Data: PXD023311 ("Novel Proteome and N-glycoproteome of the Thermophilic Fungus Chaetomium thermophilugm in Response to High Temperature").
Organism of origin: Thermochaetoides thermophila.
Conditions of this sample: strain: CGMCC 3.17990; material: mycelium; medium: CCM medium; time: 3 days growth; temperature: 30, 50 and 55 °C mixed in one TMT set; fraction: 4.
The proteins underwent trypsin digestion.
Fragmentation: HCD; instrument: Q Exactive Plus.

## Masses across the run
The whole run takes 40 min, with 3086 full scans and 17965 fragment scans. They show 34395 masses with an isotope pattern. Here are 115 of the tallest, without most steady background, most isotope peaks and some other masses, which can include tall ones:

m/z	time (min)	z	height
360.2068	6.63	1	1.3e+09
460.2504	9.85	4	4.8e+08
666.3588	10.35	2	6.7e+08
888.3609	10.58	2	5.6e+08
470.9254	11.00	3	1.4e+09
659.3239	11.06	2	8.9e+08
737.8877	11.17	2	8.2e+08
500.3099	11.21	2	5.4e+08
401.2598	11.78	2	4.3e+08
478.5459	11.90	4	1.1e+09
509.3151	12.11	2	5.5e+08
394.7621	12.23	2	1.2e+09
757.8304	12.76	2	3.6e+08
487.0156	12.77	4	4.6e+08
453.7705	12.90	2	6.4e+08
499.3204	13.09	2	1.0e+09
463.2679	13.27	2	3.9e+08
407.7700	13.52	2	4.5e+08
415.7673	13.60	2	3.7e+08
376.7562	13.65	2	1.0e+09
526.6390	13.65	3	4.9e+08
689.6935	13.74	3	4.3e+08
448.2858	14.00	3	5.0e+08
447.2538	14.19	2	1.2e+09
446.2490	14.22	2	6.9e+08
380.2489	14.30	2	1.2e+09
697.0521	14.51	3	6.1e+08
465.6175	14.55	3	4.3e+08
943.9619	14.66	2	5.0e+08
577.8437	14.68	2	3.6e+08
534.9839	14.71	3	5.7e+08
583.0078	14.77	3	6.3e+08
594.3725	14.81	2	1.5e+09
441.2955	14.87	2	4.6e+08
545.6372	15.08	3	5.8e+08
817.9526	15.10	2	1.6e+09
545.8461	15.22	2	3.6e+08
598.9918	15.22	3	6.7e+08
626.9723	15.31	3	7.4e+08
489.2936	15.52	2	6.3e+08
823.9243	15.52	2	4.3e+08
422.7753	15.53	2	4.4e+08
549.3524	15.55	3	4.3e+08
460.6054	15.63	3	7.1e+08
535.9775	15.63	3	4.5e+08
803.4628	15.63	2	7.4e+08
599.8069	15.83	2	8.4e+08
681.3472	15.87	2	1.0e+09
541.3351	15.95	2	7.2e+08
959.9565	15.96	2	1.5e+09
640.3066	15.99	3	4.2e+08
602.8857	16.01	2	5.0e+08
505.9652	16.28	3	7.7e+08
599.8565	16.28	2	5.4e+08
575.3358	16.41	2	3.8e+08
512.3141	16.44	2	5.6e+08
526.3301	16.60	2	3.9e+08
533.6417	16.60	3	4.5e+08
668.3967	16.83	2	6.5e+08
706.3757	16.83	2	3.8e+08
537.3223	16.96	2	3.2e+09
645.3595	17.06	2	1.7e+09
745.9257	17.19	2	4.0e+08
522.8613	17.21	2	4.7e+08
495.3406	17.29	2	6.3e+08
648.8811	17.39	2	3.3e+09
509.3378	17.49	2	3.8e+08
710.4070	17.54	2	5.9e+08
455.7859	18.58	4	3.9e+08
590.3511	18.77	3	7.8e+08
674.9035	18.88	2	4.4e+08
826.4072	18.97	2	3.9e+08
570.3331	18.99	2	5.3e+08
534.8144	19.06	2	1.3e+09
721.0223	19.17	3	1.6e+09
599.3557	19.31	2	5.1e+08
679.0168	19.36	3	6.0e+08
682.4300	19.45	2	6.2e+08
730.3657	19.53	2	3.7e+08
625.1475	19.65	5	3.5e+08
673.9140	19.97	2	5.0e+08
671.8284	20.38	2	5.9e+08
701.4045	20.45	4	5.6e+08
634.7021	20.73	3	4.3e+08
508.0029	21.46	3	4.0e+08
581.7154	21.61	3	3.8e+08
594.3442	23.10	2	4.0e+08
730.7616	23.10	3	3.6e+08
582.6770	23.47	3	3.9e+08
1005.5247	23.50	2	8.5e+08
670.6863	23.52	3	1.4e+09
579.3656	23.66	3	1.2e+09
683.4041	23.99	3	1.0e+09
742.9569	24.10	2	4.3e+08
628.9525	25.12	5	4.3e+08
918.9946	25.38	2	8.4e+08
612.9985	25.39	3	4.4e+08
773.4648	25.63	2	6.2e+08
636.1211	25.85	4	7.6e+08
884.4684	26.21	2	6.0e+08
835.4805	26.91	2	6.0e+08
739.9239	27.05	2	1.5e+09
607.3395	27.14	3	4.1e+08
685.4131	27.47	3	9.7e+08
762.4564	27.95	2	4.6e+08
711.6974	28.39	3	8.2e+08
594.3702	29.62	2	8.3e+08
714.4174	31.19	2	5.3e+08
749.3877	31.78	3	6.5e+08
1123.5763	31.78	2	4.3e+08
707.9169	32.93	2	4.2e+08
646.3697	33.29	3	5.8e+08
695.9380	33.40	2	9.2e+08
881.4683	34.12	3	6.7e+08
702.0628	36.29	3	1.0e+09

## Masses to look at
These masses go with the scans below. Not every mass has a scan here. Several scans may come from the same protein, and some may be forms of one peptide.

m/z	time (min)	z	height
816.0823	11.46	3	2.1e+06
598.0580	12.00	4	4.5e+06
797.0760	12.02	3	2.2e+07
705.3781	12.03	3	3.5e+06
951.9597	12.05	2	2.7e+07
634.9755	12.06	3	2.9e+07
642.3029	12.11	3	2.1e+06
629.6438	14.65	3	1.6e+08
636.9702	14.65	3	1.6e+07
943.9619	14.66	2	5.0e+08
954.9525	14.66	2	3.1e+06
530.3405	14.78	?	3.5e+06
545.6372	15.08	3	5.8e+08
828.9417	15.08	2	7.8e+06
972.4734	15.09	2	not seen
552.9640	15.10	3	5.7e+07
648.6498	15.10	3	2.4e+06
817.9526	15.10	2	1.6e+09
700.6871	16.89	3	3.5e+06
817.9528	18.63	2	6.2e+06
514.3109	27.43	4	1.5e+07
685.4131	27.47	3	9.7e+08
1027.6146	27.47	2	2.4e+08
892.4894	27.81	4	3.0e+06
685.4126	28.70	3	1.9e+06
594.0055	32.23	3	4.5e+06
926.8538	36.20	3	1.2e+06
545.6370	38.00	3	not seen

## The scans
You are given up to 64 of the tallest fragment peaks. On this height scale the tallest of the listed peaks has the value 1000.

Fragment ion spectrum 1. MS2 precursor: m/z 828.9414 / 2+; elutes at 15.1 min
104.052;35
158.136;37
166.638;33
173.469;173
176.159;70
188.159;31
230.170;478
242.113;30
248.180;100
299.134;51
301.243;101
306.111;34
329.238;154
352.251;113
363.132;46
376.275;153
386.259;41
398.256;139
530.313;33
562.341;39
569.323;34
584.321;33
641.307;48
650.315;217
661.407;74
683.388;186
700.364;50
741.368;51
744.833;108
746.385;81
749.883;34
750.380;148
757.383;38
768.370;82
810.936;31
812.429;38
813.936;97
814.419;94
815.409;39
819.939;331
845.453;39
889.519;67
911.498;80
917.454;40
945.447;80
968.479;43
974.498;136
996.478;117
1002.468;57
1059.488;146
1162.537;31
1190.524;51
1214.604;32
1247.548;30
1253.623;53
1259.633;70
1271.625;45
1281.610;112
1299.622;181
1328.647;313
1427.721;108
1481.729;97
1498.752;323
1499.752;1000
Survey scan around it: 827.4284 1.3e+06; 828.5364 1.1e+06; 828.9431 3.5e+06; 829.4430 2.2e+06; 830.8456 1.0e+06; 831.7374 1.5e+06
Proposed peptide: [+229.1629]-VGGSSEVEVGEK[+229.1629] + a sodium ion in place of a proton (+21.982 Da) (site open)
Certainty: 90%
Annotation:
- 376.275: y(1)
- 584.321: y(3)
- 683.388: y(4)
- 812.429: y(5)
- 911.498: y(6)
- 1214.604: y(9)
- 1271.625: y(10)
- 1328.647: y(11)
- 329.238: b(1)
- 386.259: b(2)
- 530.313: b(4)
- 746.385: b(6)
- 845.453: b(7)
- 974.498: b(8)
- 1281.610: b(11)
- 1253.623: y(10)-H2O
- 301.243: a(1)
- 819.939: prec-H2O^2+
- 230.170: intact tag

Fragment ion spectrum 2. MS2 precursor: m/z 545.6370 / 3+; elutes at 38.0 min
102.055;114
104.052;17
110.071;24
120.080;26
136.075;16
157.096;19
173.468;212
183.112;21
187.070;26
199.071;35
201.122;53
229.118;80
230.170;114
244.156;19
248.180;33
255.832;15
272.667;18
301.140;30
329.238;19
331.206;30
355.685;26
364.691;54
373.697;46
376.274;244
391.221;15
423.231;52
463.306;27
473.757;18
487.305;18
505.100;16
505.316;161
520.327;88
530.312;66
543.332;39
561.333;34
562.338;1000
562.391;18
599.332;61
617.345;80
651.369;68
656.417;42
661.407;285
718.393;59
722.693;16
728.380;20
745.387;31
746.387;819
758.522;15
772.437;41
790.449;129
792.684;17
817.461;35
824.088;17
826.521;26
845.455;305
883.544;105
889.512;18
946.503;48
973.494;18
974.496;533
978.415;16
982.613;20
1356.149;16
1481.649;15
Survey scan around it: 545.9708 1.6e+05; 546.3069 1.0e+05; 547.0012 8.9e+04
Against scan 1, this peptide measures about 21.98 Da lighter. Recurring here: that scan's b(1), b(4), b(6), b(7), b(8) and y(1). Shifted by that mass: that scan's y(3) to 562.338, y(4) to 661.407, y(5) to 790.449, y(6) to 889.512.
Proposed peptide: [+229.1629]-VGGSSEVEVGEK[+229.1629]
Certainty: 99%
Annotation:
- 376.274: y(1)
- 505.316: y(2)
- 562.338: y(3)
- 661.407: y(4)
- 331.206: y(4)^2+
- 790.449: y(5)
- 889.512: y(6)
- 329.238: b(1)
- 530.312: b(4)
- 617.345: b(5)
- 746.387: b(6)
- 845.455: b(7)
- 974.496: b(8)
- 487.305: y(2)-H2O
- 244.156: y(2)-H2O^2+
- 272.667: y(3)-H2O^2+
- 772.437: y(5)-H2O
- 599.332: b(5)-H2O
- 728.380: b(6)-H2O
- 718.393: a(6)
- 817.461: a(7)
- 946.503: a(8)
- 157.096: int. VG
- 187.070: int. GE
- 201.122: int. EV-CO
- 229.118: int. EV
- 102.055: immonium E
- 230.170: intact tag

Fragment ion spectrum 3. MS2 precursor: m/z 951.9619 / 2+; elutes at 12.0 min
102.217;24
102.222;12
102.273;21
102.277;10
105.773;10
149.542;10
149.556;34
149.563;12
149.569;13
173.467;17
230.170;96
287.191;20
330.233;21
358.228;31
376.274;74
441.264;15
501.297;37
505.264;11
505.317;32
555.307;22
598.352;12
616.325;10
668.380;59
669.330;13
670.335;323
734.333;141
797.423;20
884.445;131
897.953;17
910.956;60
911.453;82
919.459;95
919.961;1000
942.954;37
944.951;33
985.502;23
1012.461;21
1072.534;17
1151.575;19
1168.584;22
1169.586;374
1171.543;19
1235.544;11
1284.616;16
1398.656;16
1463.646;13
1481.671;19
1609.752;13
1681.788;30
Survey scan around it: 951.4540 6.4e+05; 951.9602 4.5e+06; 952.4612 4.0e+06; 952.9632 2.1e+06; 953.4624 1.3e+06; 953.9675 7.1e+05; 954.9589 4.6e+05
Proposed peptide: [+229.1629]-GAM[+15.9949]NDPSTSEYEK[+229.1629]
Certainty: 99%
Annotation:
- 376.274: y(1)
- 505.317: y(2)
- 668.380: y(3)
- 797.423: y(4)
- 985.502: y(6)
- 1072.534: y(7)
- 1169.586: y(8)
- 1284.616: y(9)
- 1398.656: y(10)
- 287.191: b(1)
- 358.228: b(2)
- 505.264: b(3)
- 734.333: b(5)
- 1235.544: b(10)
- 1151.575: y(8)-H2O
- 441.264: b(3)-CH4SO
- 555.307: b(4)-CH4SO
- 670.335: b(5)-CH4SO
- 1171.543: b(10)-CH4SO
- 1463.646: b(12)-CH4SO
- 330.233: a(2)
- 919.961: prec-CH4SO^2+
- 942.954: prec-H2O^2+
- 230.170: intact tag

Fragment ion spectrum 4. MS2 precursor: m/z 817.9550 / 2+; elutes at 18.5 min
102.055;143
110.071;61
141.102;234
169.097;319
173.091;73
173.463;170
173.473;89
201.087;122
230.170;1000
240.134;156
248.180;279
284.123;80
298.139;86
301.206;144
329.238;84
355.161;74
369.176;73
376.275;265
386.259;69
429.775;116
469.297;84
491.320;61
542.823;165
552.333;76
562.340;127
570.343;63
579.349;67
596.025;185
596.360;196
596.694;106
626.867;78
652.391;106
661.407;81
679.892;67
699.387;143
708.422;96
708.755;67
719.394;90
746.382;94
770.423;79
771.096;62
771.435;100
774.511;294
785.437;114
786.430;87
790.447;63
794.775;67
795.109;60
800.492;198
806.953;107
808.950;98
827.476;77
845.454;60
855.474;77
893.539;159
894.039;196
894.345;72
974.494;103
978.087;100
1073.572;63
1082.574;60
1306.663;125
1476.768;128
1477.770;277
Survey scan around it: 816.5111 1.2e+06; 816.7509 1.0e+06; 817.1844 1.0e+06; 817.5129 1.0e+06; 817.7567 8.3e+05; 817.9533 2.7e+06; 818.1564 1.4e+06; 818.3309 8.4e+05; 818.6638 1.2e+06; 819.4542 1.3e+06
The same neutral mass as scan 2, in a different charge state, but 19 min earlier. Recurring here: scan 2's b(1), b(6), b(7), b(8), y(1), y(3), y(4) and y(5).
Proposed peptide: [+229.1629]-VGGSSEVEVGEK[+229.1629]
Certainty: 90%
Annotation:
- 376.275: y(1)
- 562.340: y(3)
- 661.407: y(4)
- 790.447: y(5)
- 1306.663: y(11)
- 329.238: b(1)
- 386.259: b(2)
- 746.382: b(6)
- 845.454: b(7)
- 974.494: b(8)
- 1073.572: b(9)
- 808.950: prec-H2O^2+
- 102.055: immonium E
- 230.170: intact tag

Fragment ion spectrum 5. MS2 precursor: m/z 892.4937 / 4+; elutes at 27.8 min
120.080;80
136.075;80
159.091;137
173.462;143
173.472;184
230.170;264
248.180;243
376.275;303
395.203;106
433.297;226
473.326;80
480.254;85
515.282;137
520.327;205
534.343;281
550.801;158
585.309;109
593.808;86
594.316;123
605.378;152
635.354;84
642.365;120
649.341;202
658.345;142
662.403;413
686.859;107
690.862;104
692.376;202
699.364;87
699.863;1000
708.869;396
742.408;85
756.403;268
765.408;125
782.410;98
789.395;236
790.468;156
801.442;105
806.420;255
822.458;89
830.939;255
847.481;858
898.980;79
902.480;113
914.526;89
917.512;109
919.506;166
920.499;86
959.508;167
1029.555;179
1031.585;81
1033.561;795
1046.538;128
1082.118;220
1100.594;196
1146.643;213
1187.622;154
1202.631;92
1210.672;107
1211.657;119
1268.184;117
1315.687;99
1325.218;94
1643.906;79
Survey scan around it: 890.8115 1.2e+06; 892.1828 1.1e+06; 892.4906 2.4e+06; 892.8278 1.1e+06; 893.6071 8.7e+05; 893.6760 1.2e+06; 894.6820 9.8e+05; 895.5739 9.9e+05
Proposed peptide: [+229.1629]-VTPDM[+15.9949]LGSTGSITITK[+229.1629]EDTIILNGDGSK[+229.1629]
Certainty: 98%
Annotation:
- 376.275: y(1)
- 520.327: y(3)
- 635.354: y(4)
- 692.376: y(5)
- 806.420: y(6)
- 919.506: y(7)
- 1031.585: y(15)^2+
- 1082.118: y(16)^2+
- 1210.672: y(19)^2+
- 642.365: b(4)
- 789.395: b(5)
- 902.480: b(6)
- 959.508: b(7)
- 1046.538: b(8)
- 1211.657: b(19)^2+
- 1268.184: b(20)^2+
- 395.203: y(6)-NH3^2+
- 1202.631: b(19)-H2O^2+
- 230.170: intact tag

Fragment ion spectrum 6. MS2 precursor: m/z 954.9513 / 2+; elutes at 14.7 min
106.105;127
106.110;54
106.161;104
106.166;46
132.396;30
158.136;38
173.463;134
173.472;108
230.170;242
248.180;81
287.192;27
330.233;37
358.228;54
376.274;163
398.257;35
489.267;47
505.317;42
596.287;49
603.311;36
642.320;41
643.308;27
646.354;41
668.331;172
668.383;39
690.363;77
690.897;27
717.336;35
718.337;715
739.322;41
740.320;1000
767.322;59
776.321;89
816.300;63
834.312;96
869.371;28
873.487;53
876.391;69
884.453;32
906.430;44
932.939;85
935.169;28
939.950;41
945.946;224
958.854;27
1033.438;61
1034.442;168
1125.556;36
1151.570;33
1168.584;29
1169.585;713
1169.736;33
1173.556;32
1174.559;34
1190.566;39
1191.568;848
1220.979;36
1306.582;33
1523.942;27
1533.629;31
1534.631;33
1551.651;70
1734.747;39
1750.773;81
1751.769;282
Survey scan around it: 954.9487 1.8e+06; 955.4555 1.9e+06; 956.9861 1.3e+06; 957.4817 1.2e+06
Against scan 3, this peptide measures about 5.98 Da heavier. The peaks in common include that scan's b(1), b(2), y(1), y(2) and y(3).
Proposed peptide: [+229.1629]-GAMNDPSTSEYEK[+229.1629] with a sodium ion in place of a proton (+21.982 Da) (unlocalised)
Certainty: 90%
Annotation:
- 376.274: y(1)
- 505.317: y(2)
- 668.383: y(3)
- 906.430: y(5)
- 1191.568: y(8)
- 596.287: y(8)^2+
- 287.192: b(1)
- 358.228: b(2)
- 489.267: b(3)
- 603.311: b(4)
- 718.337: b(5)
- 1533.629: b(12)
- 1173.556: y(8)-H2O
- 330.233: a(2)
- 945.946: prec-H2O^2+
- 230.170: intact tag
- 1174.559: y(8)-H2O isotope
- 1534.631: b(12) isotope

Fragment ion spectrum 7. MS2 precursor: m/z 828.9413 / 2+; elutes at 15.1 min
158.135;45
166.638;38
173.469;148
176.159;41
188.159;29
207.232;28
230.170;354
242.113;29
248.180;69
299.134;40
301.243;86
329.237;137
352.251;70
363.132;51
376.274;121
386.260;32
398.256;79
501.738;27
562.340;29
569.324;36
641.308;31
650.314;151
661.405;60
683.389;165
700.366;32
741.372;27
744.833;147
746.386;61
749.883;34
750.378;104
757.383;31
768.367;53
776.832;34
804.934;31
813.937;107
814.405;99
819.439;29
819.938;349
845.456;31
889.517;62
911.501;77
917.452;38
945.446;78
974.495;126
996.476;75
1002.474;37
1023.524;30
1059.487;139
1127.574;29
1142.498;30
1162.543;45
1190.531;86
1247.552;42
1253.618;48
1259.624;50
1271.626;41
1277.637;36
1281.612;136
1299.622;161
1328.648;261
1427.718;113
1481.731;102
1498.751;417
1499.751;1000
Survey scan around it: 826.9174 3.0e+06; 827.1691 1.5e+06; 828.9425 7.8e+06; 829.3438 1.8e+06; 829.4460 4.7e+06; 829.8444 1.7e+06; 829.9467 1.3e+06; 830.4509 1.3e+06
The same precursor as scan 1 and at about the same time. The peaks in common include scan 1's b(7), b(8), b(11), y(1), y(4), y(6), y(10) and y(11).
Proposed peptide: [+229.1629]-VGGSSEVEVGEK[+229.1629] and a sodium ion in place of a proton (+21.982 Da), position not fixed by the fragments
Certainty: 90%
Annotation:
- 376.274: y(1)
- 683.389: y(4)
- 911.501: y(6)
- 1127.574: y(8)
- 1271.626: y(10)
- 1328.648: y(11)
- 329.237: b(1)
- 386.260: b(2)
- 746.386: b(6)
- 845.456: b(7)
- 974.495: b(8)
- 1281.612: b(11)
- 1023.524: y(7)-NH3
- 1253.618: y(10)-H2O
- 301.243: a(1)
- 819.938: prec-H2O^2+
- 230.170: intact tag

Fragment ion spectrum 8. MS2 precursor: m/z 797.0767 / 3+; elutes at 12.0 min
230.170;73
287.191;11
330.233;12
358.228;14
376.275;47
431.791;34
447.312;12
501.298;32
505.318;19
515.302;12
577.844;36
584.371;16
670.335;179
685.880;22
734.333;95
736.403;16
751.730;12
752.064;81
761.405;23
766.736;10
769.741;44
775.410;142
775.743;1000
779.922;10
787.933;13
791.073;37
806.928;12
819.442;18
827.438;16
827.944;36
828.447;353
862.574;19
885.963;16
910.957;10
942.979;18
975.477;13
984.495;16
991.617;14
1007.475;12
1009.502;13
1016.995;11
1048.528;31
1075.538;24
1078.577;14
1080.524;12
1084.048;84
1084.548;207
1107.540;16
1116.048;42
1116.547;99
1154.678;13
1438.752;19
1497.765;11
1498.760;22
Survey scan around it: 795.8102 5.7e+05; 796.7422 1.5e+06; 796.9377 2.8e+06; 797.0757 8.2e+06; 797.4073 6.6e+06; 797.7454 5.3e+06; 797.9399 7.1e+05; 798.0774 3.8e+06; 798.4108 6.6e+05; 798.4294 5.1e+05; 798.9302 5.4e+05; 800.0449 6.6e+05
Against scan 3, this peptide measures about 486.30 Da heavier. Recurring here: that scan's b(1), b(2), b(5), y(1) and y(2). Shifted by that mass: scan 3's y(3) to 1154.678 (y(5) here).
Proposed peptide: [+229.1629]-GAM[+15.9949]NDPSTSEYEK[+229.1629]EK[+229.1629]
Certainty: 99%
Annotation:
- 376.275: y(1)
- 505.318: y(2)
- 862.574: y(3)
- 431.791: y(3)^2+
- 991.617: y(4)
- 1154.678: y(5)
- 577.844: y(5)^2+
- 685.880: y(7)^2+
- 736.403: y(8)^2+
- 779.922: y(9)^2+
- 828.447: y(10)^2+
- 885.963: y(11)^2+
- 942.979: y(12)^2+
- 287.191: b(1)
- 358.228: b(2)
- 734.333: b(5)
- 1007.475: b(14)^2+
- 819.442: y(10)-H2O^2+
- 670.335: b(5)-CH4SO
- 330.233: a(2)
- 775.743: prec-CH4SO^3+
- 791.073: prec-H2O^3+
- 230.170: intact tag

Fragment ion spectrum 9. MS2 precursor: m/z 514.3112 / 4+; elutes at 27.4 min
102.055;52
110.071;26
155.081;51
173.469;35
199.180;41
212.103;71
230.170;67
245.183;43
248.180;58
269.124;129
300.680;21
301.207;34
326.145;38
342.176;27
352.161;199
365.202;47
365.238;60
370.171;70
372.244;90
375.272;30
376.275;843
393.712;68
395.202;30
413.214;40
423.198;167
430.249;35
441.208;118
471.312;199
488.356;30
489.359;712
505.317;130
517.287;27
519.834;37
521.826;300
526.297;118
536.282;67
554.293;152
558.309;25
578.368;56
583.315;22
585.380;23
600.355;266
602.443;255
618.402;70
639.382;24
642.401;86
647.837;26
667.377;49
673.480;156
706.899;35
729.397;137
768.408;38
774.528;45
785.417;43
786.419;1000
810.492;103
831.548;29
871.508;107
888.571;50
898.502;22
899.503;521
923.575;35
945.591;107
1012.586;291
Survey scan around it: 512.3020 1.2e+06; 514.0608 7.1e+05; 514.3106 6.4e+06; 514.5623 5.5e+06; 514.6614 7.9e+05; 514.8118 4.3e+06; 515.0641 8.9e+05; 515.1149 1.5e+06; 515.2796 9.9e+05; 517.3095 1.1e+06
Proposed peptide: [+229.1629]-AAVEEGILPGGGTALIK[+229.1629]
Certainty: 99%
Annotation:
- 376.275: y(1)
- 489.359: y(2)
- 245.183: y(2)^2+
- 602.443: y(3)
- 673.480: y(4)
- 774.528: y(5)
- 831.548: y(6)
- 888.571: y(7)
- 945.591: y(8)
- 521.826: y(9)^2+
- 578.368: y(10)^2+
- 301.207: b(1)
- 372.244: b(2)
- 471.312: b(3)
- 600.355: b(4)
- 729.397: b(5)
- 786.419: b(6)
- 899.503: b(7)
- 1012.586: b(8)
- 768.408: b(6)-H2O
- 871.508: a(7)
- 155.081: int. PG
- 212.103: int. PGG
- 269.124: int. PGGG
- 370.171: int. PGGGT
- 441.208: int. PGGGTA
- 102.055: immonium E
- 230.170: intact tag

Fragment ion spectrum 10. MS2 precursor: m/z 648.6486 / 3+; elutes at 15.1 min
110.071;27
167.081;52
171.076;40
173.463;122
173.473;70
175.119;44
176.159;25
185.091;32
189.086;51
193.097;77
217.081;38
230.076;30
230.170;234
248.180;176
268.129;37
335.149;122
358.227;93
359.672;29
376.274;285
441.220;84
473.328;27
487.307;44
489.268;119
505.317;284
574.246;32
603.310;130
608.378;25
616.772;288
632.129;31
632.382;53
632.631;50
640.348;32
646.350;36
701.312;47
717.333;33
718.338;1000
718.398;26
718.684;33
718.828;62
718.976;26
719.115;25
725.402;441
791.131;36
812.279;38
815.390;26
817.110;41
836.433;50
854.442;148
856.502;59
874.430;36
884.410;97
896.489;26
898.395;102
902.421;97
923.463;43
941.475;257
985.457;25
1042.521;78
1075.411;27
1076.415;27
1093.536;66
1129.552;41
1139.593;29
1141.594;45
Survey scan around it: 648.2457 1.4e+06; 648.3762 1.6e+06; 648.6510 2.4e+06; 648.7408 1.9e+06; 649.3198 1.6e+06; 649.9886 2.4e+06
Proposed peptide: not identified

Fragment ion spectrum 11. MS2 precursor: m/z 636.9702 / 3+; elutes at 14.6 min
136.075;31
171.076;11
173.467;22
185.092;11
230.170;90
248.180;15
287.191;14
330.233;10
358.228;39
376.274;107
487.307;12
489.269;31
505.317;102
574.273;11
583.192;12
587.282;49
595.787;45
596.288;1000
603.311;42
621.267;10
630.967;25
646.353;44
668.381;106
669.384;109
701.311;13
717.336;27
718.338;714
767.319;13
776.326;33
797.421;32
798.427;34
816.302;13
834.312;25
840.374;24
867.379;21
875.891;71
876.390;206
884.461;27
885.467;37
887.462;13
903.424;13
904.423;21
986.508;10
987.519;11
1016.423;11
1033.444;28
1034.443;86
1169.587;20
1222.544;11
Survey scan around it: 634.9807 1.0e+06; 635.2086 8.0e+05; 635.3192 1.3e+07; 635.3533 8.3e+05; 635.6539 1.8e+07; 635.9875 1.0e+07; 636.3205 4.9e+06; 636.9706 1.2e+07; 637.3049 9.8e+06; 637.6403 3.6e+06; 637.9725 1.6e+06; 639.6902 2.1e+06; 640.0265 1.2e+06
Same neutral mass and time as scan 6, whose b(2), b(3), b(4), b(5), y(2), y(3) and y(8)^2+ recur. So it is probably the same peptide, though this scan can't settle it alone.
Proposed peptide: no reliable match

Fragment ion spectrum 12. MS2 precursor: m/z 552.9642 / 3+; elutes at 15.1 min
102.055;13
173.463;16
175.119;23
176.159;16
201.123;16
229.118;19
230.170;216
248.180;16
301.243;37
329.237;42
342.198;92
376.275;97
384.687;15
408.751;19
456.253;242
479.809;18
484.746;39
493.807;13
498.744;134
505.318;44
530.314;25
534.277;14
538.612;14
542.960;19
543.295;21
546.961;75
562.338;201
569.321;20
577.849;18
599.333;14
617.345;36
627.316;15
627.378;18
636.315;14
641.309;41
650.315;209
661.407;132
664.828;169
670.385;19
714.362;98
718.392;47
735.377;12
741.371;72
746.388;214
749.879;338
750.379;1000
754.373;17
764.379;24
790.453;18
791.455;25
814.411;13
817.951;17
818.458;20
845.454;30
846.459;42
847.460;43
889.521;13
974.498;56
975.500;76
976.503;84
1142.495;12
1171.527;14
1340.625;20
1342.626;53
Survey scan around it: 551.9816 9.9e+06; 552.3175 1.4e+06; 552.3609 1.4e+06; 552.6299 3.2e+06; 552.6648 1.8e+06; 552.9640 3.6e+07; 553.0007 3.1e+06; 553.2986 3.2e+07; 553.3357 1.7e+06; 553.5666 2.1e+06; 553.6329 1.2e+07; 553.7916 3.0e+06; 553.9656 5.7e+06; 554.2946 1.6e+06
Same neutral mass as scan 1, at another charge and at about the same time. A modification may sit on another residue here, which would move the fragments between the two sites. The peaks in common include that scan's b(1), b(4), b(6), b(7) and y(1).
Proposed peptide: [+229.1629]-VGGSSEVEVGEK[+229.1629] with a sodium ion in place of a proton (+21.982 Da) (unlocalised)
Certainty: 90%
Annotation:
- 376.275: y(1)
- 505.318: y(2)
- 562.338: y(3)
- 661.407: y(4)
- 456.253: y(6)^2+
- 636.315: y(10)^2+
- 664.828: y(11)^2+
- 329.237: b(1)
- 530.314: b(4)
- 617.345: b(5)
- 746.388: b(6)
- 845.454: b(7)
- 627.316: y(10)-H2O^2+
- 599.333: b(5)-H2O
- 301.243: a(1)
- 718.392: a(6)
- 546.961: prec-H2O^3+
- 102.055: immonium E
- 230.170: intact tag

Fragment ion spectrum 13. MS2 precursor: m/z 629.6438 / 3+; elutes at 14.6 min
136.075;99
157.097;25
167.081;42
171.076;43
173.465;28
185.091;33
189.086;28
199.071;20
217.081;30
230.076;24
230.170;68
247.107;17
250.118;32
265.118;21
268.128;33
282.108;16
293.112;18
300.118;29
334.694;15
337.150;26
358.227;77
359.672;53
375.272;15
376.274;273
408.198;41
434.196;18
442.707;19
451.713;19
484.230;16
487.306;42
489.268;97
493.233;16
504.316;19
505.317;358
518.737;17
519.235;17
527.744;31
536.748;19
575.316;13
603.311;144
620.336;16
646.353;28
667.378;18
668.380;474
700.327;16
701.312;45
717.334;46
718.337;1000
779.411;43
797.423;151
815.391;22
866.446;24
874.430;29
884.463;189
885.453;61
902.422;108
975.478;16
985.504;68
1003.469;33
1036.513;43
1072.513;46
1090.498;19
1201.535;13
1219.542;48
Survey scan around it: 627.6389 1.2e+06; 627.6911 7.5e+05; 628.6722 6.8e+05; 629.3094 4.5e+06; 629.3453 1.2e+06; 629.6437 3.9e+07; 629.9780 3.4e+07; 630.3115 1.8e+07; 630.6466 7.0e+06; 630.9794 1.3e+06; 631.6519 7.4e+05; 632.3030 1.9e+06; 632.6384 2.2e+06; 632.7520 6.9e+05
Compared with scan 3, this peptide measures about 16.00 Da lighter. Recurring here: that scan's b(2), y(1), y(2), y(3), y(4) and y(6). Moved by the same mass: that scan's b(3) to 489.268, b(5) to 718.337, b(10) to 1219.542.
Proposed peptide: [+229.1629]-GAMNDPSTSEYEK[+229.1629]
Certainty: 99%
Annotation:
- 376.274: y(1)
- 505.317: y(2)
- 668.380: y(3)
- 334.694: y(3)^2+
- 797.423: y(4)
- 985.504: y(6)
- 358.227: b(2)
- 489.268: b(3)
- 603.311: b(4)
- 718.337: b(5)
- 815.391: b(6)
- 902.422: b(7)
- 1003.469: b(8)
- 1090.498: b(9)
- 1219.542: b(10)
- 487.306: y(2)-H2O
- 779.411: y(4)-H2O
- 866.446: y(5)-H2O
- 700.327: b(5)-H2O
- 701.312: b(5)-NH3
- 1201.535: b(10)-H2O
- 575.316: a(4)
- 874.430: a(7)
- 975.478: a(8)
- 157.097: int. PS-CO
- 167.081: int. PS-H2O
- 171.076: int. ST-H2O
- 185.091: int. PS
- 189.086: int. ST
- 199.071: int. SE-H2O
- 217.081: int. SE
- 230.076: int. ND
- 265.118: int. EY-CO
- 282.108: int. DPS-H2O
- 293.112: int. EY
- 300.118: int. DPS
- 136.075: immonium Y
- 230.170: intact tag

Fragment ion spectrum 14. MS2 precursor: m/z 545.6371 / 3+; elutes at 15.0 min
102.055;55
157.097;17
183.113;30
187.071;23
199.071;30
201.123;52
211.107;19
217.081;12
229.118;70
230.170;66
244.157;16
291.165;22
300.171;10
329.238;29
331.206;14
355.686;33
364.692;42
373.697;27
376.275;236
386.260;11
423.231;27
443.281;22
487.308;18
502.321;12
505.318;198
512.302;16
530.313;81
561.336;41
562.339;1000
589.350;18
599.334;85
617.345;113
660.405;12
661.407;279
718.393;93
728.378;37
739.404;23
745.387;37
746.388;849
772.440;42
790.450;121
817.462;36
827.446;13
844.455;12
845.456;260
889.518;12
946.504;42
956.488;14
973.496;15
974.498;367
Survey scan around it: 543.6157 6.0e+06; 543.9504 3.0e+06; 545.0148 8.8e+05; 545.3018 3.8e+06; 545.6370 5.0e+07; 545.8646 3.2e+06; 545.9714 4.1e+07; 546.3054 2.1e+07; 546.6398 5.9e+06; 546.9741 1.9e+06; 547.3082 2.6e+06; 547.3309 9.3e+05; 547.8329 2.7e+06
The same precursor as scan 2, but 23 min earlier. The peaks in common include that scan's b(8), y(1), y(2), y(3), y(4), y(4)^2+, y(5) and y(6).
Proposed peptide: [+229.1629]-VGGSSEVEVGEK[+229.1629]
Certainty: 99%
Annotation:
- 376.275: y(1)
- 505.318: y(2)
- 562.339: y(3)
- 661.407: y(4)
- 331.206: y(4)^2+
- 790.450: y(5)
- 889.518: y(6)
- 329.238: b(1)
- 386.260: b(2)
- 443.281: b(3)
- 530.313: b(4)
- 617.345: b(5)
- 746.388: b(6)
- 845.456: b(7)
- 974.498: b(8)
- 487.308: y(2)-H2O
- 244.157: y(2)-H2O^2+
- 772.440: y(5)-H2O
- 512.302: b(4)-H2O
- 599.334: b(5)-H2O
- 728.378: b(6)-H2O
- 827.446: b(7)-H2O
- 956.488: b(8)-H2O
- 502.321: a(4)
- 589.350: a(5)
- 718.393: a(6)
- 817.462: a(7)
- 946.504: a(8)
- 157.097: int. VG
- 187.071: int. GE
- 199.071: int. SE-H2O
- 201.123: int. EV-CO
- 211.107: int. EV-H2O
- 217.081: int. SE
- 229.118: int. EV
- 102.055: immonium E
- 230.170: intact tag

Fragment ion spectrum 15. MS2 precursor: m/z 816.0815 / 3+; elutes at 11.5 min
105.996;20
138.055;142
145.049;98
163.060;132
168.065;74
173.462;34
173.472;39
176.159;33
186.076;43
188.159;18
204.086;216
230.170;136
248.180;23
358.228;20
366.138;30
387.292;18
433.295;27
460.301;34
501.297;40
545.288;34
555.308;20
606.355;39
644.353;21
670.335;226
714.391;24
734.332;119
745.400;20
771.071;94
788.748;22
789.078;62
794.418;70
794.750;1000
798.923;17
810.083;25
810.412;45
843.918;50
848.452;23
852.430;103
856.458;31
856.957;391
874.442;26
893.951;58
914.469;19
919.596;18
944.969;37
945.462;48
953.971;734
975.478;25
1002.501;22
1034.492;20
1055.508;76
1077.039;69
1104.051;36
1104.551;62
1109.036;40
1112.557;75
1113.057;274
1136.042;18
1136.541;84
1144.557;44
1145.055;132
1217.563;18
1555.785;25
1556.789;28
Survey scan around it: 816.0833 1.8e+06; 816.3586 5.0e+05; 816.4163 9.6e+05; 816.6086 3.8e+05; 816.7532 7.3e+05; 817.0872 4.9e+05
Proposed peptide: [+229.1629]-GAM[+15.9949]NDPSTSEYEK[+229.1629]E[+57.0215]K[+229.1629]
Certainty: 40%
Alternatives: something unlisted, probability 60%
Annotation:
- 919.596: y(3)
- 460.301: y(3)^2+
- 606.355: y(5)^2+
- 714.391: y(7)^2+
- 856.957: y(10)^2+
- 914.469: y(11)^2+
- 358.228: b(2)
- 734.332: b(5)
- 848.452: y(10)-NH3^2+
- 555.308: b(4)-CH4SO
- 670.335: b(5)-CH4SO
- 794.750: prec-CH4SO^3+
- 810.083: prec-H2O^3+
- 810.412: prec-NH3^3+
- 230.170: intact tag

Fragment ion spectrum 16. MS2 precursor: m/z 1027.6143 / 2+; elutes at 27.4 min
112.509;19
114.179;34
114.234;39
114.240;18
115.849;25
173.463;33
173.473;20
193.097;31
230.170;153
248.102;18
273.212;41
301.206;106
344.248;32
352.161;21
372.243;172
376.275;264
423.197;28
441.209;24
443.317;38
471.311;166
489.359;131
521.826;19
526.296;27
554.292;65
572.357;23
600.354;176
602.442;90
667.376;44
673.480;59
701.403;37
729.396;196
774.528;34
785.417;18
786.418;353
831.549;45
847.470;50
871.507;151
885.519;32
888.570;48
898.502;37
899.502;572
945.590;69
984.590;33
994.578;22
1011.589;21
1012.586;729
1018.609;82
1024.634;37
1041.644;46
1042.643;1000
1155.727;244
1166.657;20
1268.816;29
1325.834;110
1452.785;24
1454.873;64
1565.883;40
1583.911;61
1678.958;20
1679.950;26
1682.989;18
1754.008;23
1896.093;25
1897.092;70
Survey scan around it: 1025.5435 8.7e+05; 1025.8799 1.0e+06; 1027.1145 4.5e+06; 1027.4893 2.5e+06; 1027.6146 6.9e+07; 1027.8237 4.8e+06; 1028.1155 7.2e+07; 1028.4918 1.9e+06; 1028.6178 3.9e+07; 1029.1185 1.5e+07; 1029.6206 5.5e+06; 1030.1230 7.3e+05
The same neutral mass as scan 9, at another charge and at about the same time. The peaks in common include that scan's y(2), y(3), y(4), y(5), y(6), y(7), y(8) and y(9)^2+.
Proposed peptide: [+229.1629]-AAVEEGILPGGGTALIK[+229.1629]
Certainty: 99%
Annotation:
- 376.275: y(1)
- 489.359: y(2)
- 602.442: y(3)
- 673.480: y(4)
- 774.528: y(5)
- 831.549: y(6)
- 888.570: y(7)
- 945.590: y(8)
- 1042.643: y(9)
- 521.826: y(9)^2+
- 1155.727: y(10)
- 1268.816: y(11)
- 1325.834: y(12)
- 1454.873: y(13)
- 1583.911: y(14)
- 1682.989: y(15)
- 1754.008: y(16)
- 301.206: b(1)
- 372.243: b(2)
- 471.311: b(3)
- 600.354: b(4)
- 729.396: b(5)
- 786.418: b(6)
- 899.502: b(7)
- 1012.586: b(8)
- 1166.657: b(10)
- 1452.785: b(14)
- 1565.883: b(15)
- 1678.958: b(16)
- 1024.634: y(9)-H2O
- 994.578: b(8)-H2O
- 273.212: a(1)
- 344.248: a(2)
- 443.317: a(3)
- 572.357: a(4)
- 701.403: a(5)
- 871.507: a(7)
- 984.590: a(8)
- 1018.609: prec-H2O^2+
- 441.209: int. PGGGTA
- 230.170: intact tag
- 1679.950: b(16) isotope

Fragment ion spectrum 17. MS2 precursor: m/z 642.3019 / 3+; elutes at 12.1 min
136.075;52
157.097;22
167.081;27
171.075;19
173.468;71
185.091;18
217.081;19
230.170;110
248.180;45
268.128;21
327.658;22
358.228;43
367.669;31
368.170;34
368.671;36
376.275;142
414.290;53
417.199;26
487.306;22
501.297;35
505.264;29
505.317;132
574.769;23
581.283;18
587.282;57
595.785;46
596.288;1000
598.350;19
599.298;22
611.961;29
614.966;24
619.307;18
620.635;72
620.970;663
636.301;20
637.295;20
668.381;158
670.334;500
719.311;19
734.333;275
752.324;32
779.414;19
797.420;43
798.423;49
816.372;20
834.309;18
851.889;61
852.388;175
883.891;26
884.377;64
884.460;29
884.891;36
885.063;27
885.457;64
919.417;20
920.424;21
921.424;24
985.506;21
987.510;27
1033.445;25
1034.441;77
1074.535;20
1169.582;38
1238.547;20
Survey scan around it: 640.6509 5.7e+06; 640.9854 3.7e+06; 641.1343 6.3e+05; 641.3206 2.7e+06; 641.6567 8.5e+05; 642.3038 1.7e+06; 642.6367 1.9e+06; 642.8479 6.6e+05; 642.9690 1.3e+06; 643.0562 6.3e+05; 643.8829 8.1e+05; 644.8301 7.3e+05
Proposed peptide: no peptide assigned

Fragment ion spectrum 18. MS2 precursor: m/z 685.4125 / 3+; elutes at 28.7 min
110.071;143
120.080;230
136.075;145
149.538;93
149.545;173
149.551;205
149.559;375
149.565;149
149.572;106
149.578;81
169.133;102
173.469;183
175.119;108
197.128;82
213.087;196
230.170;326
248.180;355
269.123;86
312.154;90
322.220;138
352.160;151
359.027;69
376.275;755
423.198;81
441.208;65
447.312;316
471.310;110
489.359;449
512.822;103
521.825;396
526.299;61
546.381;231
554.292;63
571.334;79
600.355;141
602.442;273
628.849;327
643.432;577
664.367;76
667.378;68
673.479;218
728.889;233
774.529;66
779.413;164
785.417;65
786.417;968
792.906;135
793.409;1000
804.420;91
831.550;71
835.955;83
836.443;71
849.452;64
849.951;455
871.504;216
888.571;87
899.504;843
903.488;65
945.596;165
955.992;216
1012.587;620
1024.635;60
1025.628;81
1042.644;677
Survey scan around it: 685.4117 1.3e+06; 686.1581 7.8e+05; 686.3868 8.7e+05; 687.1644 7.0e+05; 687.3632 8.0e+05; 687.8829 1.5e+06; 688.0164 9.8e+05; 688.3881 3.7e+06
Same neutral mass as scan 9, in a different charge state. Shared peaks include that scan's y(2), y(3), y(4), y(5), y(6), y(7), y(8) and y(9)^2+.
Proposed peptide: [+229.1629]-AAVEEGILPGGGTALIK[+229.1629]
Certainty: 99%
Annotation:
- 376.275: y(1)
- 489.359: y(2)
- 602.442: y(3)
- 673.479: y(4)
- 774.529: y(5)
- 831.550: y(6)
- 888.571: y(7)
- 945.596: y(8)
- 1042.644: y(9)
- 521.825: y(9)^2+
- 471.310: b(3)
- 600.355: b(4)
- 786.417: b(6)
- 899.504: b(7)
- 1012.587: b(8)
- 1024.635: y(9)-H2O
- 512.822: y(9)-H2O^2+
- 871.504: a(7)
- 269.123: int. PGGG
- 441.208: int. PGGGTA
- 230.170: intact tag

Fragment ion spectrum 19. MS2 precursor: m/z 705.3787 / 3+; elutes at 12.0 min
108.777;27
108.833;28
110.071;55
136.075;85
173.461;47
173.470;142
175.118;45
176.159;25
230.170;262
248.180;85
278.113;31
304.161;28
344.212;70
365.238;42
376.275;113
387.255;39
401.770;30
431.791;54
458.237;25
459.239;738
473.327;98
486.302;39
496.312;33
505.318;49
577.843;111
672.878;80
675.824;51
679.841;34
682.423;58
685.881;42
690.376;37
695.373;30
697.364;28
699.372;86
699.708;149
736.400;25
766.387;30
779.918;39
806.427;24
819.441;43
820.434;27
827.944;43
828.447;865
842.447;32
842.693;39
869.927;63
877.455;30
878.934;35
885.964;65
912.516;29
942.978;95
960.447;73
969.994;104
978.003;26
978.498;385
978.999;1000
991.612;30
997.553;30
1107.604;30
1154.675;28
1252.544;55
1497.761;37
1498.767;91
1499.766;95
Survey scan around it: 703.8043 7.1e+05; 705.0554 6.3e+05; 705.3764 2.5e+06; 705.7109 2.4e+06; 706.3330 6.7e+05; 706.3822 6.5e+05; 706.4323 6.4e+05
Relative to scan 8, this peptide measures about 275.09 Da lighter. The two peak together, so the shorter may have broken off the longer in the ion source. The peaks in common include scan 8's y(4), y(5), y(5)^2+, y(7)^2+, y(8)^2+, y(9)^2+, y(10)^2+ and y(11)^2+. Moved by the same mass, divided by the ion's charge: that scan's b(5) to 459.239 (b(2) here), b(14)^2+ to 869.927 (b(11)^2+ here).
Proposed peptide: [+229.1629]-NDPSTSEYEK[+229.1629]EK[+229.1629]
Certainty: 99%
Annotation:
- 376.275: y(1)
- 505.318: y(2)
- 431.791: y(3)^2+
- 991.612: y(4)
- 496.312: y(4)^2+
- 1154.675: y(5)
- 577.843: y(5)^2+
- 685.881: y(7)^2+
- 736.400: y(8)^2+
- 779.918: y(9)^2+
- 828.447: y(10)^2+
- 885.964: y(11)^2+
- 344.212: b(1)
- 459.239: b(2)
- 960.447: b(7)
- 1252.544: b(9)
- 869.927: b(11)^2+
- 819.441: y(10)-H2O^2+
- 877.455: y(11)-NH3^2+
- 699.372: prec-H2O^3+
- 699.708: prec-NH3^3+
- 136.075: immonium Y
- 230.170: intact tag

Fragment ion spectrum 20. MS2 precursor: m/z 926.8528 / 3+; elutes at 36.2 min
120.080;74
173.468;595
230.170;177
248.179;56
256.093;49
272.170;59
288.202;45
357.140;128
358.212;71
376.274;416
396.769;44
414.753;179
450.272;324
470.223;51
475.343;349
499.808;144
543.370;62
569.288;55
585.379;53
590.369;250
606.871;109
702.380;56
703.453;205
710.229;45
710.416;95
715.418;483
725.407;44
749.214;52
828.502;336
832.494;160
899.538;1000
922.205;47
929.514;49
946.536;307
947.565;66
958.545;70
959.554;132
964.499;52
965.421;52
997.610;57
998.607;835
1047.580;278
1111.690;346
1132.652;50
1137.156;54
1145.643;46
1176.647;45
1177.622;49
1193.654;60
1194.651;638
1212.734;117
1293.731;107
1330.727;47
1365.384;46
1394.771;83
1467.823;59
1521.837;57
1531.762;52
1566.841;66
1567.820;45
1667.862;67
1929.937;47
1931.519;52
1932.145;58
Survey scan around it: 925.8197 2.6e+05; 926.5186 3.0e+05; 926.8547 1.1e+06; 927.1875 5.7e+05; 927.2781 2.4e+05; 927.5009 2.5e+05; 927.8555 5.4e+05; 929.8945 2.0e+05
Proposed peptide: [+229.1629]-SILGDIAVLTN[+0.9840]GTVFTNELDVK[+229.1629]
Certainty: 95%
Annotation:
- 376.274: y(1)
- 475.343: y(2)
- 590.369: y(3)
- 703.453: y(4)
- 832.494: y(5)
- 946.536: y(6)
- 1047.580: y(7)
- 1194.651: y(8)
- 1293.731: y(9)
- 1394.771: y(10)
- 1667.862: y(13)
- 543.370: b(3)
- 715.418: b(5)
- 828.502: b(6)
- 899.538: b(7)
- 998.607: b(8)
- 1111.690: b(9)
- 1212.734: b(10)
- 929.514: y(6)-NH3
- 1176.647: y(8)-H2O
- 1177.622: y(8)-NH3
- 1467.823: b(13)-H2O
- 120.080: immonium F
- 230.170: intact tag

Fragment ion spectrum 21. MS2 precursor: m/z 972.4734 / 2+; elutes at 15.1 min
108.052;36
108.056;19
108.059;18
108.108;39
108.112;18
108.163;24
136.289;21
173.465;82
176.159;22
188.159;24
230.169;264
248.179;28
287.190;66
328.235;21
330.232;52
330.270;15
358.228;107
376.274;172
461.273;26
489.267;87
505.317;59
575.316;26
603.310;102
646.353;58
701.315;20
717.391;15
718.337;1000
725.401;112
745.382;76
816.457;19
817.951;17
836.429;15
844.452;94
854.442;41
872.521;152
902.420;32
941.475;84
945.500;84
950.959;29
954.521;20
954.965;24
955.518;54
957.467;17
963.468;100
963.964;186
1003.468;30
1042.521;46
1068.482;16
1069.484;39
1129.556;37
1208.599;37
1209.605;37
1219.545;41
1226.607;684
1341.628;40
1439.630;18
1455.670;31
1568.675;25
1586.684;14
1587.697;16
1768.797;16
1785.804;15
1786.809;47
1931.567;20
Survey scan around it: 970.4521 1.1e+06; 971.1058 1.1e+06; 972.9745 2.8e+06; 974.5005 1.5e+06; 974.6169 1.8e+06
Proposed peptide: no peptide assigned

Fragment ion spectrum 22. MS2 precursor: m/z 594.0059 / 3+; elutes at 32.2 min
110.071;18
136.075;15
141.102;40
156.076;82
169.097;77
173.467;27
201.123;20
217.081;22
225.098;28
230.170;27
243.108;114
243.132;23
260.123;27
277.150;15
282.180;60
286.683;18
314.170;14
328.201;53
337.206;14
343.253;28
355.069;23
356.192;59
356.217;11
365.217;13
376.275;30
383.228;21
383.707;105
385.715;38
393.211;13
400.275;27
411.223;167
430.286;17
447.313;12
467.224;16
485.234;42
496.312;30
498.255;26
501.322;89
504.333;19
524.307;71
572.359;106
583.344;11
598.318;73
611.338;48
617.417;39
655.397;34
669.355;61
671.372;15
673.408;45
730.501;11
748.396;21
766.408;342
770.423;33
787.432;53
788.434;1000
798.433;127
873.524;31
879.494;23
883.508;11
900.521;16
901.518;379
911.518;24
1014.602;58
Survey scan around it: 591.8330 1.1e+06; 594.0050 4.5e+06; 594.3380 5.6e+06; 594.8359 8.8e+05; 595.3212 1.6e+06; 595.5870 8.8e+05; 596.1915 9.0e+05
Proposed peptide: [+229.1629]-ISAATDIIPALEISH
Certainty: 99%
Annotation:
- 156.076: y(1)
- 243.108: y(2)
- 356.192: y(3)
- 485.234: y(4)
- 598.318: y(5)
- 669.355: y(6)
- 766.408: y(7)
- 383.707: y(7)^2+
- 879.494: y(8)
- 343.253: b(1)
- 430.286: b(2)
- 501.322: b(3)
- 572.359: b(4)
- 673.408: b(5)
- 788.434: b(6)
- 901.518: b(7)
- 1014.602: b(8)
- 225.098: y(2)-H2O
- 467.224: y(4)-H2O
- 748.396: y(7)-H2O
- 655.397: b(5)-H2O
- 770.423: b(6)-H2O
- 883.508: b(7)-H2O
- 873.524: a(7)
- 141.102: int. PA-CO
- 169.097: int. PA
- 201.123: int. IS
- 217.081: int. TD
- 243.132: int. LE
- 282.180: int. IPA
- 314.170: int. ALE
- 356.217: int. LEI
- 411.223: int. PALE
- 524.307: int. PALEI
- 611.338: int. PALEIS
- 110.071: immonium H
- 230.170: intact tag

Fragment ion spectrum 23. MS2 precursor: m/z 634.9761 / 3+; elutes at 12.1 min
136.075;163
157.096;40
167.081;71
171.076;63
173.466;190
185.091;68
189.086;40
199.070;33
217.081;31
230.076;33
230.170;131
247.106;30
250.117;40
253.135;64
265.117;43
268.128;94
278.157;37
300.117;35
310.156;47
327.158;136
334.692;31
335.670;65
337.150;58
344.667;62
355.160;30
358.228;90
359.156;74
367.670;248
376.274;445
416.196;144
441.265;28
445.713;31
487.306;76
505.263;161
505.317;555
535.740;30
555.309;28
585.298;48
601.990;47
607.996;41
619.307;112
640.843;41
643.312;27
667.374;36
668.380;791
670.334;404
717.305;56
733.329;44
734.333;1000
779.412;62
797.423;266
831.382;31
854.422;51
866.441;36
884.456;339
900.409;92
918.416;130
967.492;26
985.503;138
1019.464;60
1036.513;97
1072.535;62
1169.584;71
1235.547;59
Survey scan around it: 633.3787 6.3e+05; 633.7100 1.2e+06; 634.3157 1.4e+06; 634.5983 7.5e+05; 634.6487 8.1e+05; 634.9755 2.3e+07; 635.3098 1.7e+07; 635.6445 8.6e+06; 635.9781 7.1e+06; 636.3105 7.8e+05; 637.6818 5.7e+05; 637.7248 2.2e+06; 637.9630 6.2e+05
The same neutral mass as scan 3, at another charge and at about the same time. Recurring here: scan 3's b(10), y(1), y(2), y(3), y(4), y(6), y(7) and y(8).
Proposed peptide: [+229.1629]-GAM[+15.9949]NDPSTSEYEK[+229.1629]
Certainty: 99%
Annotation:
- 376.274: y(1)
- 505.317: y(2)
- 668.380: y(3)
- 334.692: y(3)^2+
- 797.423: y(4)
- 884.456: y(5)
- 985.503: y(6)
- 1072.535: y(7)
- 1169.584: y(8)
- 585.298: y(8)^2+
- 358.228: b(2)
- 505.263: b(3)
- 619.307: b(4)
- 734.333: b(5)
- 831.382: b(6)
- 918.416: b(7)
- 1019.464: b(8)
- 1235.547: b(10)
- 487.306: y(2)-H2O
- 779.412: y(4)-H2O
- 866.441: y(5)-H2O
- 967.492: y(6)-H2O
- 441.265: b(3)-CH4SO
- 555.309: b(4)-CH4SO
- 670.334: b(5)-CH4SO
- 717.305: b(5)-NH3
- 854.422: b(7)-CH4SO
- 900.409: b(7)-H2O
- 157.096: int. PS-CO
- 167.081: int. PS-H2O
- 171.076: int. ST-H2O
- 185.091: int. PS
- 189.086: int. ST
- 199.070: int. SE-H2O
- 217.081: int. SE
- 230.076: int. ND
- 300.117: int. DPS
- 136.075: immonium Y
- 230.170: intact tag

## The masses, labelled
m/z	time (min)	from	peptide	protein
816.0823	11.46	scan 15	[+229.1629]-GAM[+15.9949]NDPSTSEYEK[+229.1629]E[+57.0215]K[+229.1629] (only a guess)	Mitochondrial heat shock protein 60-like protein (G0RYB3), if the peptide is right
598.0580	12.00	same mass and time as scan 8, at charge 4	[+229.1629]-GAM[+15.9949]NDPSTSEYEK[+229.1629]EK[+229.1629]	Mitochondrial heat shock protein 60-like protein (G0RYB3)
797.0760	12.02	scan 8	[+229.1629]-GAM[+15.9949]NDPSTSEYEK[+229.1629]EK[+229.1629]	Mitochondrial heat shock protein 60-like protein (G0RYB3)
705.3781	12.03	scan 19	[+229.1629]-NDPSTSEYEK[+229.1629]EK[+229.1629]	Mitochondrial heat shock protein 60-like protein (G0RYB3)
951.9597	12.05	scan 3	[+229.1629]-GAM[+15.9949]NDPSTSEYEK[+229.1629]	Mitochondrial heat shock protein 60-like protein (G0RYB3)
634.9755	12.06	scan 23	[+229.1629]-GAM[+15.9949]NDPSTSEYEK[+229.1629]	Mitochondrial heat shock protein 60-like protein (G0RYB3)
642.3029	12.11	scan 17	no label	-
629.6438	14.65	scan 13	[+229.1629]-GAMNDPSTSEYEK[+229.1629]	Mitochondrial heat shock protein 60-like protein (G0RYB3)
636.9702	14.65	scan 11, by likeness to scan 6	[+229.1629]-GAMNDPSTSEYEK[+229.1629] and a sodium ion in place of a proton (+21.982 Da), position not fixed by the fragments	Mitochondrial heat shock protein 60-like protein (G0RYB3)
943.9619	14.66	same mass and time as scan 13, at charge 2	[+229.1629]-GAMNDPSTSEYEK[+229.1629]	Mitochondrial heat shock protein 60-like protein (G0RYB3)
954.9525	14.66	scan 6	[+229.1629]-GAMNDPSTSEYEK[+229.1629] and a sodium ion in place of a proton (+21.982 Da), position not fixed by the fragments	Mitochondrial heat shock protein 60-like protein (G0RYB3)
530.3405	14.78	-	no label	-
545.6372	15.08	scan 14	[+229.1629]-VGGSSEVEVGEK[+229.1629]	Mitochondrial heat shock protein 60-like protein (G0RYB3)
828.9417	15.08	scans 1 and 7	[+229.1629]-VGGSSEVEVGEK[+229.1629] with a sodium ion in place of a proton (+21.982 Da); the site is not settled	Mitochondrial heat shock protein 60-like protein (G0RYB3)
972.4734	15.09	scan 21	no label	-
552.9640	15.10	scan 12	[+229.1629]-VGGSSEVEVGEK[+229.1629] with a sodium ion in place of a proton (+21.982 Da); the site is not settled	Mitochondrial heat shock protein 60-like protein (G0RYB3)
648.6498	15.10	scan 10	no label	-
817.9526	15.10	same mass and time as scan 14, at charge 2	[+229.1629]-VGGSSEVEVGEK[+229.1629]	Mitochondrial heat shock protein 60-like protein (G0RYB3)
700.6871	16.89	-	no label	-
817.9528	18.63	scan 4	[+229.1629]-VGGSSEVEVGEK[+229.1629]	Mitochondrial heat shock protein 60-like protein (G0RYB3)
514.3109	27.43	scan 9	[+229.1629]-AAVEEGILPGGGTALIK[+229.1629]	Mitochondrial heat shock protein 60-like protein (G0RYB3)
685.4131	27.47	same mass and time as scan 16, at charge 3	[+229.1629]-AAVEEGILPGGGTALIK[+229.1629]	Mitochondrial heat shock protein 60-like protein (G0RYB3)
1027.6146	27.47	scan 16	[+229.1629]-AAVEEGILPGGGTALIK[+229.1629]	Mitochondrial heat shock protein 60-like protein (G0RYB3)
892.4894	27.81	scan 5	[+229.1629]-VTPDM[+15.9949]LGSTGSITITK[+229.1629]EDTIILNGDGSK[+229.1629]	Mitochondrial heat shock protein 60-like protein (G0RYB3)
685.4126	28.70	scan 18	[+229.1629]-AAVEEGILPGGGTALIK[+229.1629]	Mitochondrial heat shock protein 60-like protein (G0RYB3)
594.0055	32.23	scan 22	[+229.1629]-ISAATDIIPALEISH	Mitochondrial heat shock protein 60-like protein (G0RYB3)
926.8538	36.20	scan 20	[+229.1629]-SILGDIAVLTN[+0.9840]GTVFTNELDVK[+229.1629]	Mitochondrial heat shock protein 60-like protein (G0RYB3)
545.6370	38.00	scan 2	[+229.1629]-VGGSSEVEVGEK[+229.1629]	Mitochondrial heat shock protein 60-like protein (G0RYB3)

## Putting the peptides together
- Scans 1, 2, 3, 4, 5, 6, 7, 8, 9, 12, 13, 14, 16, 18, 19, 20, 22 and 23: 8 peptides of Mitochondrial heat shock protein 60-like protein (CTHT_0006080, G0RYB3, Chaetomium thermophilum). These scans cover residues 253-267, 313-334, 338-365, 377-391, 408-419 and 432-448 of its 575 residues. Scan 15 may belong here too.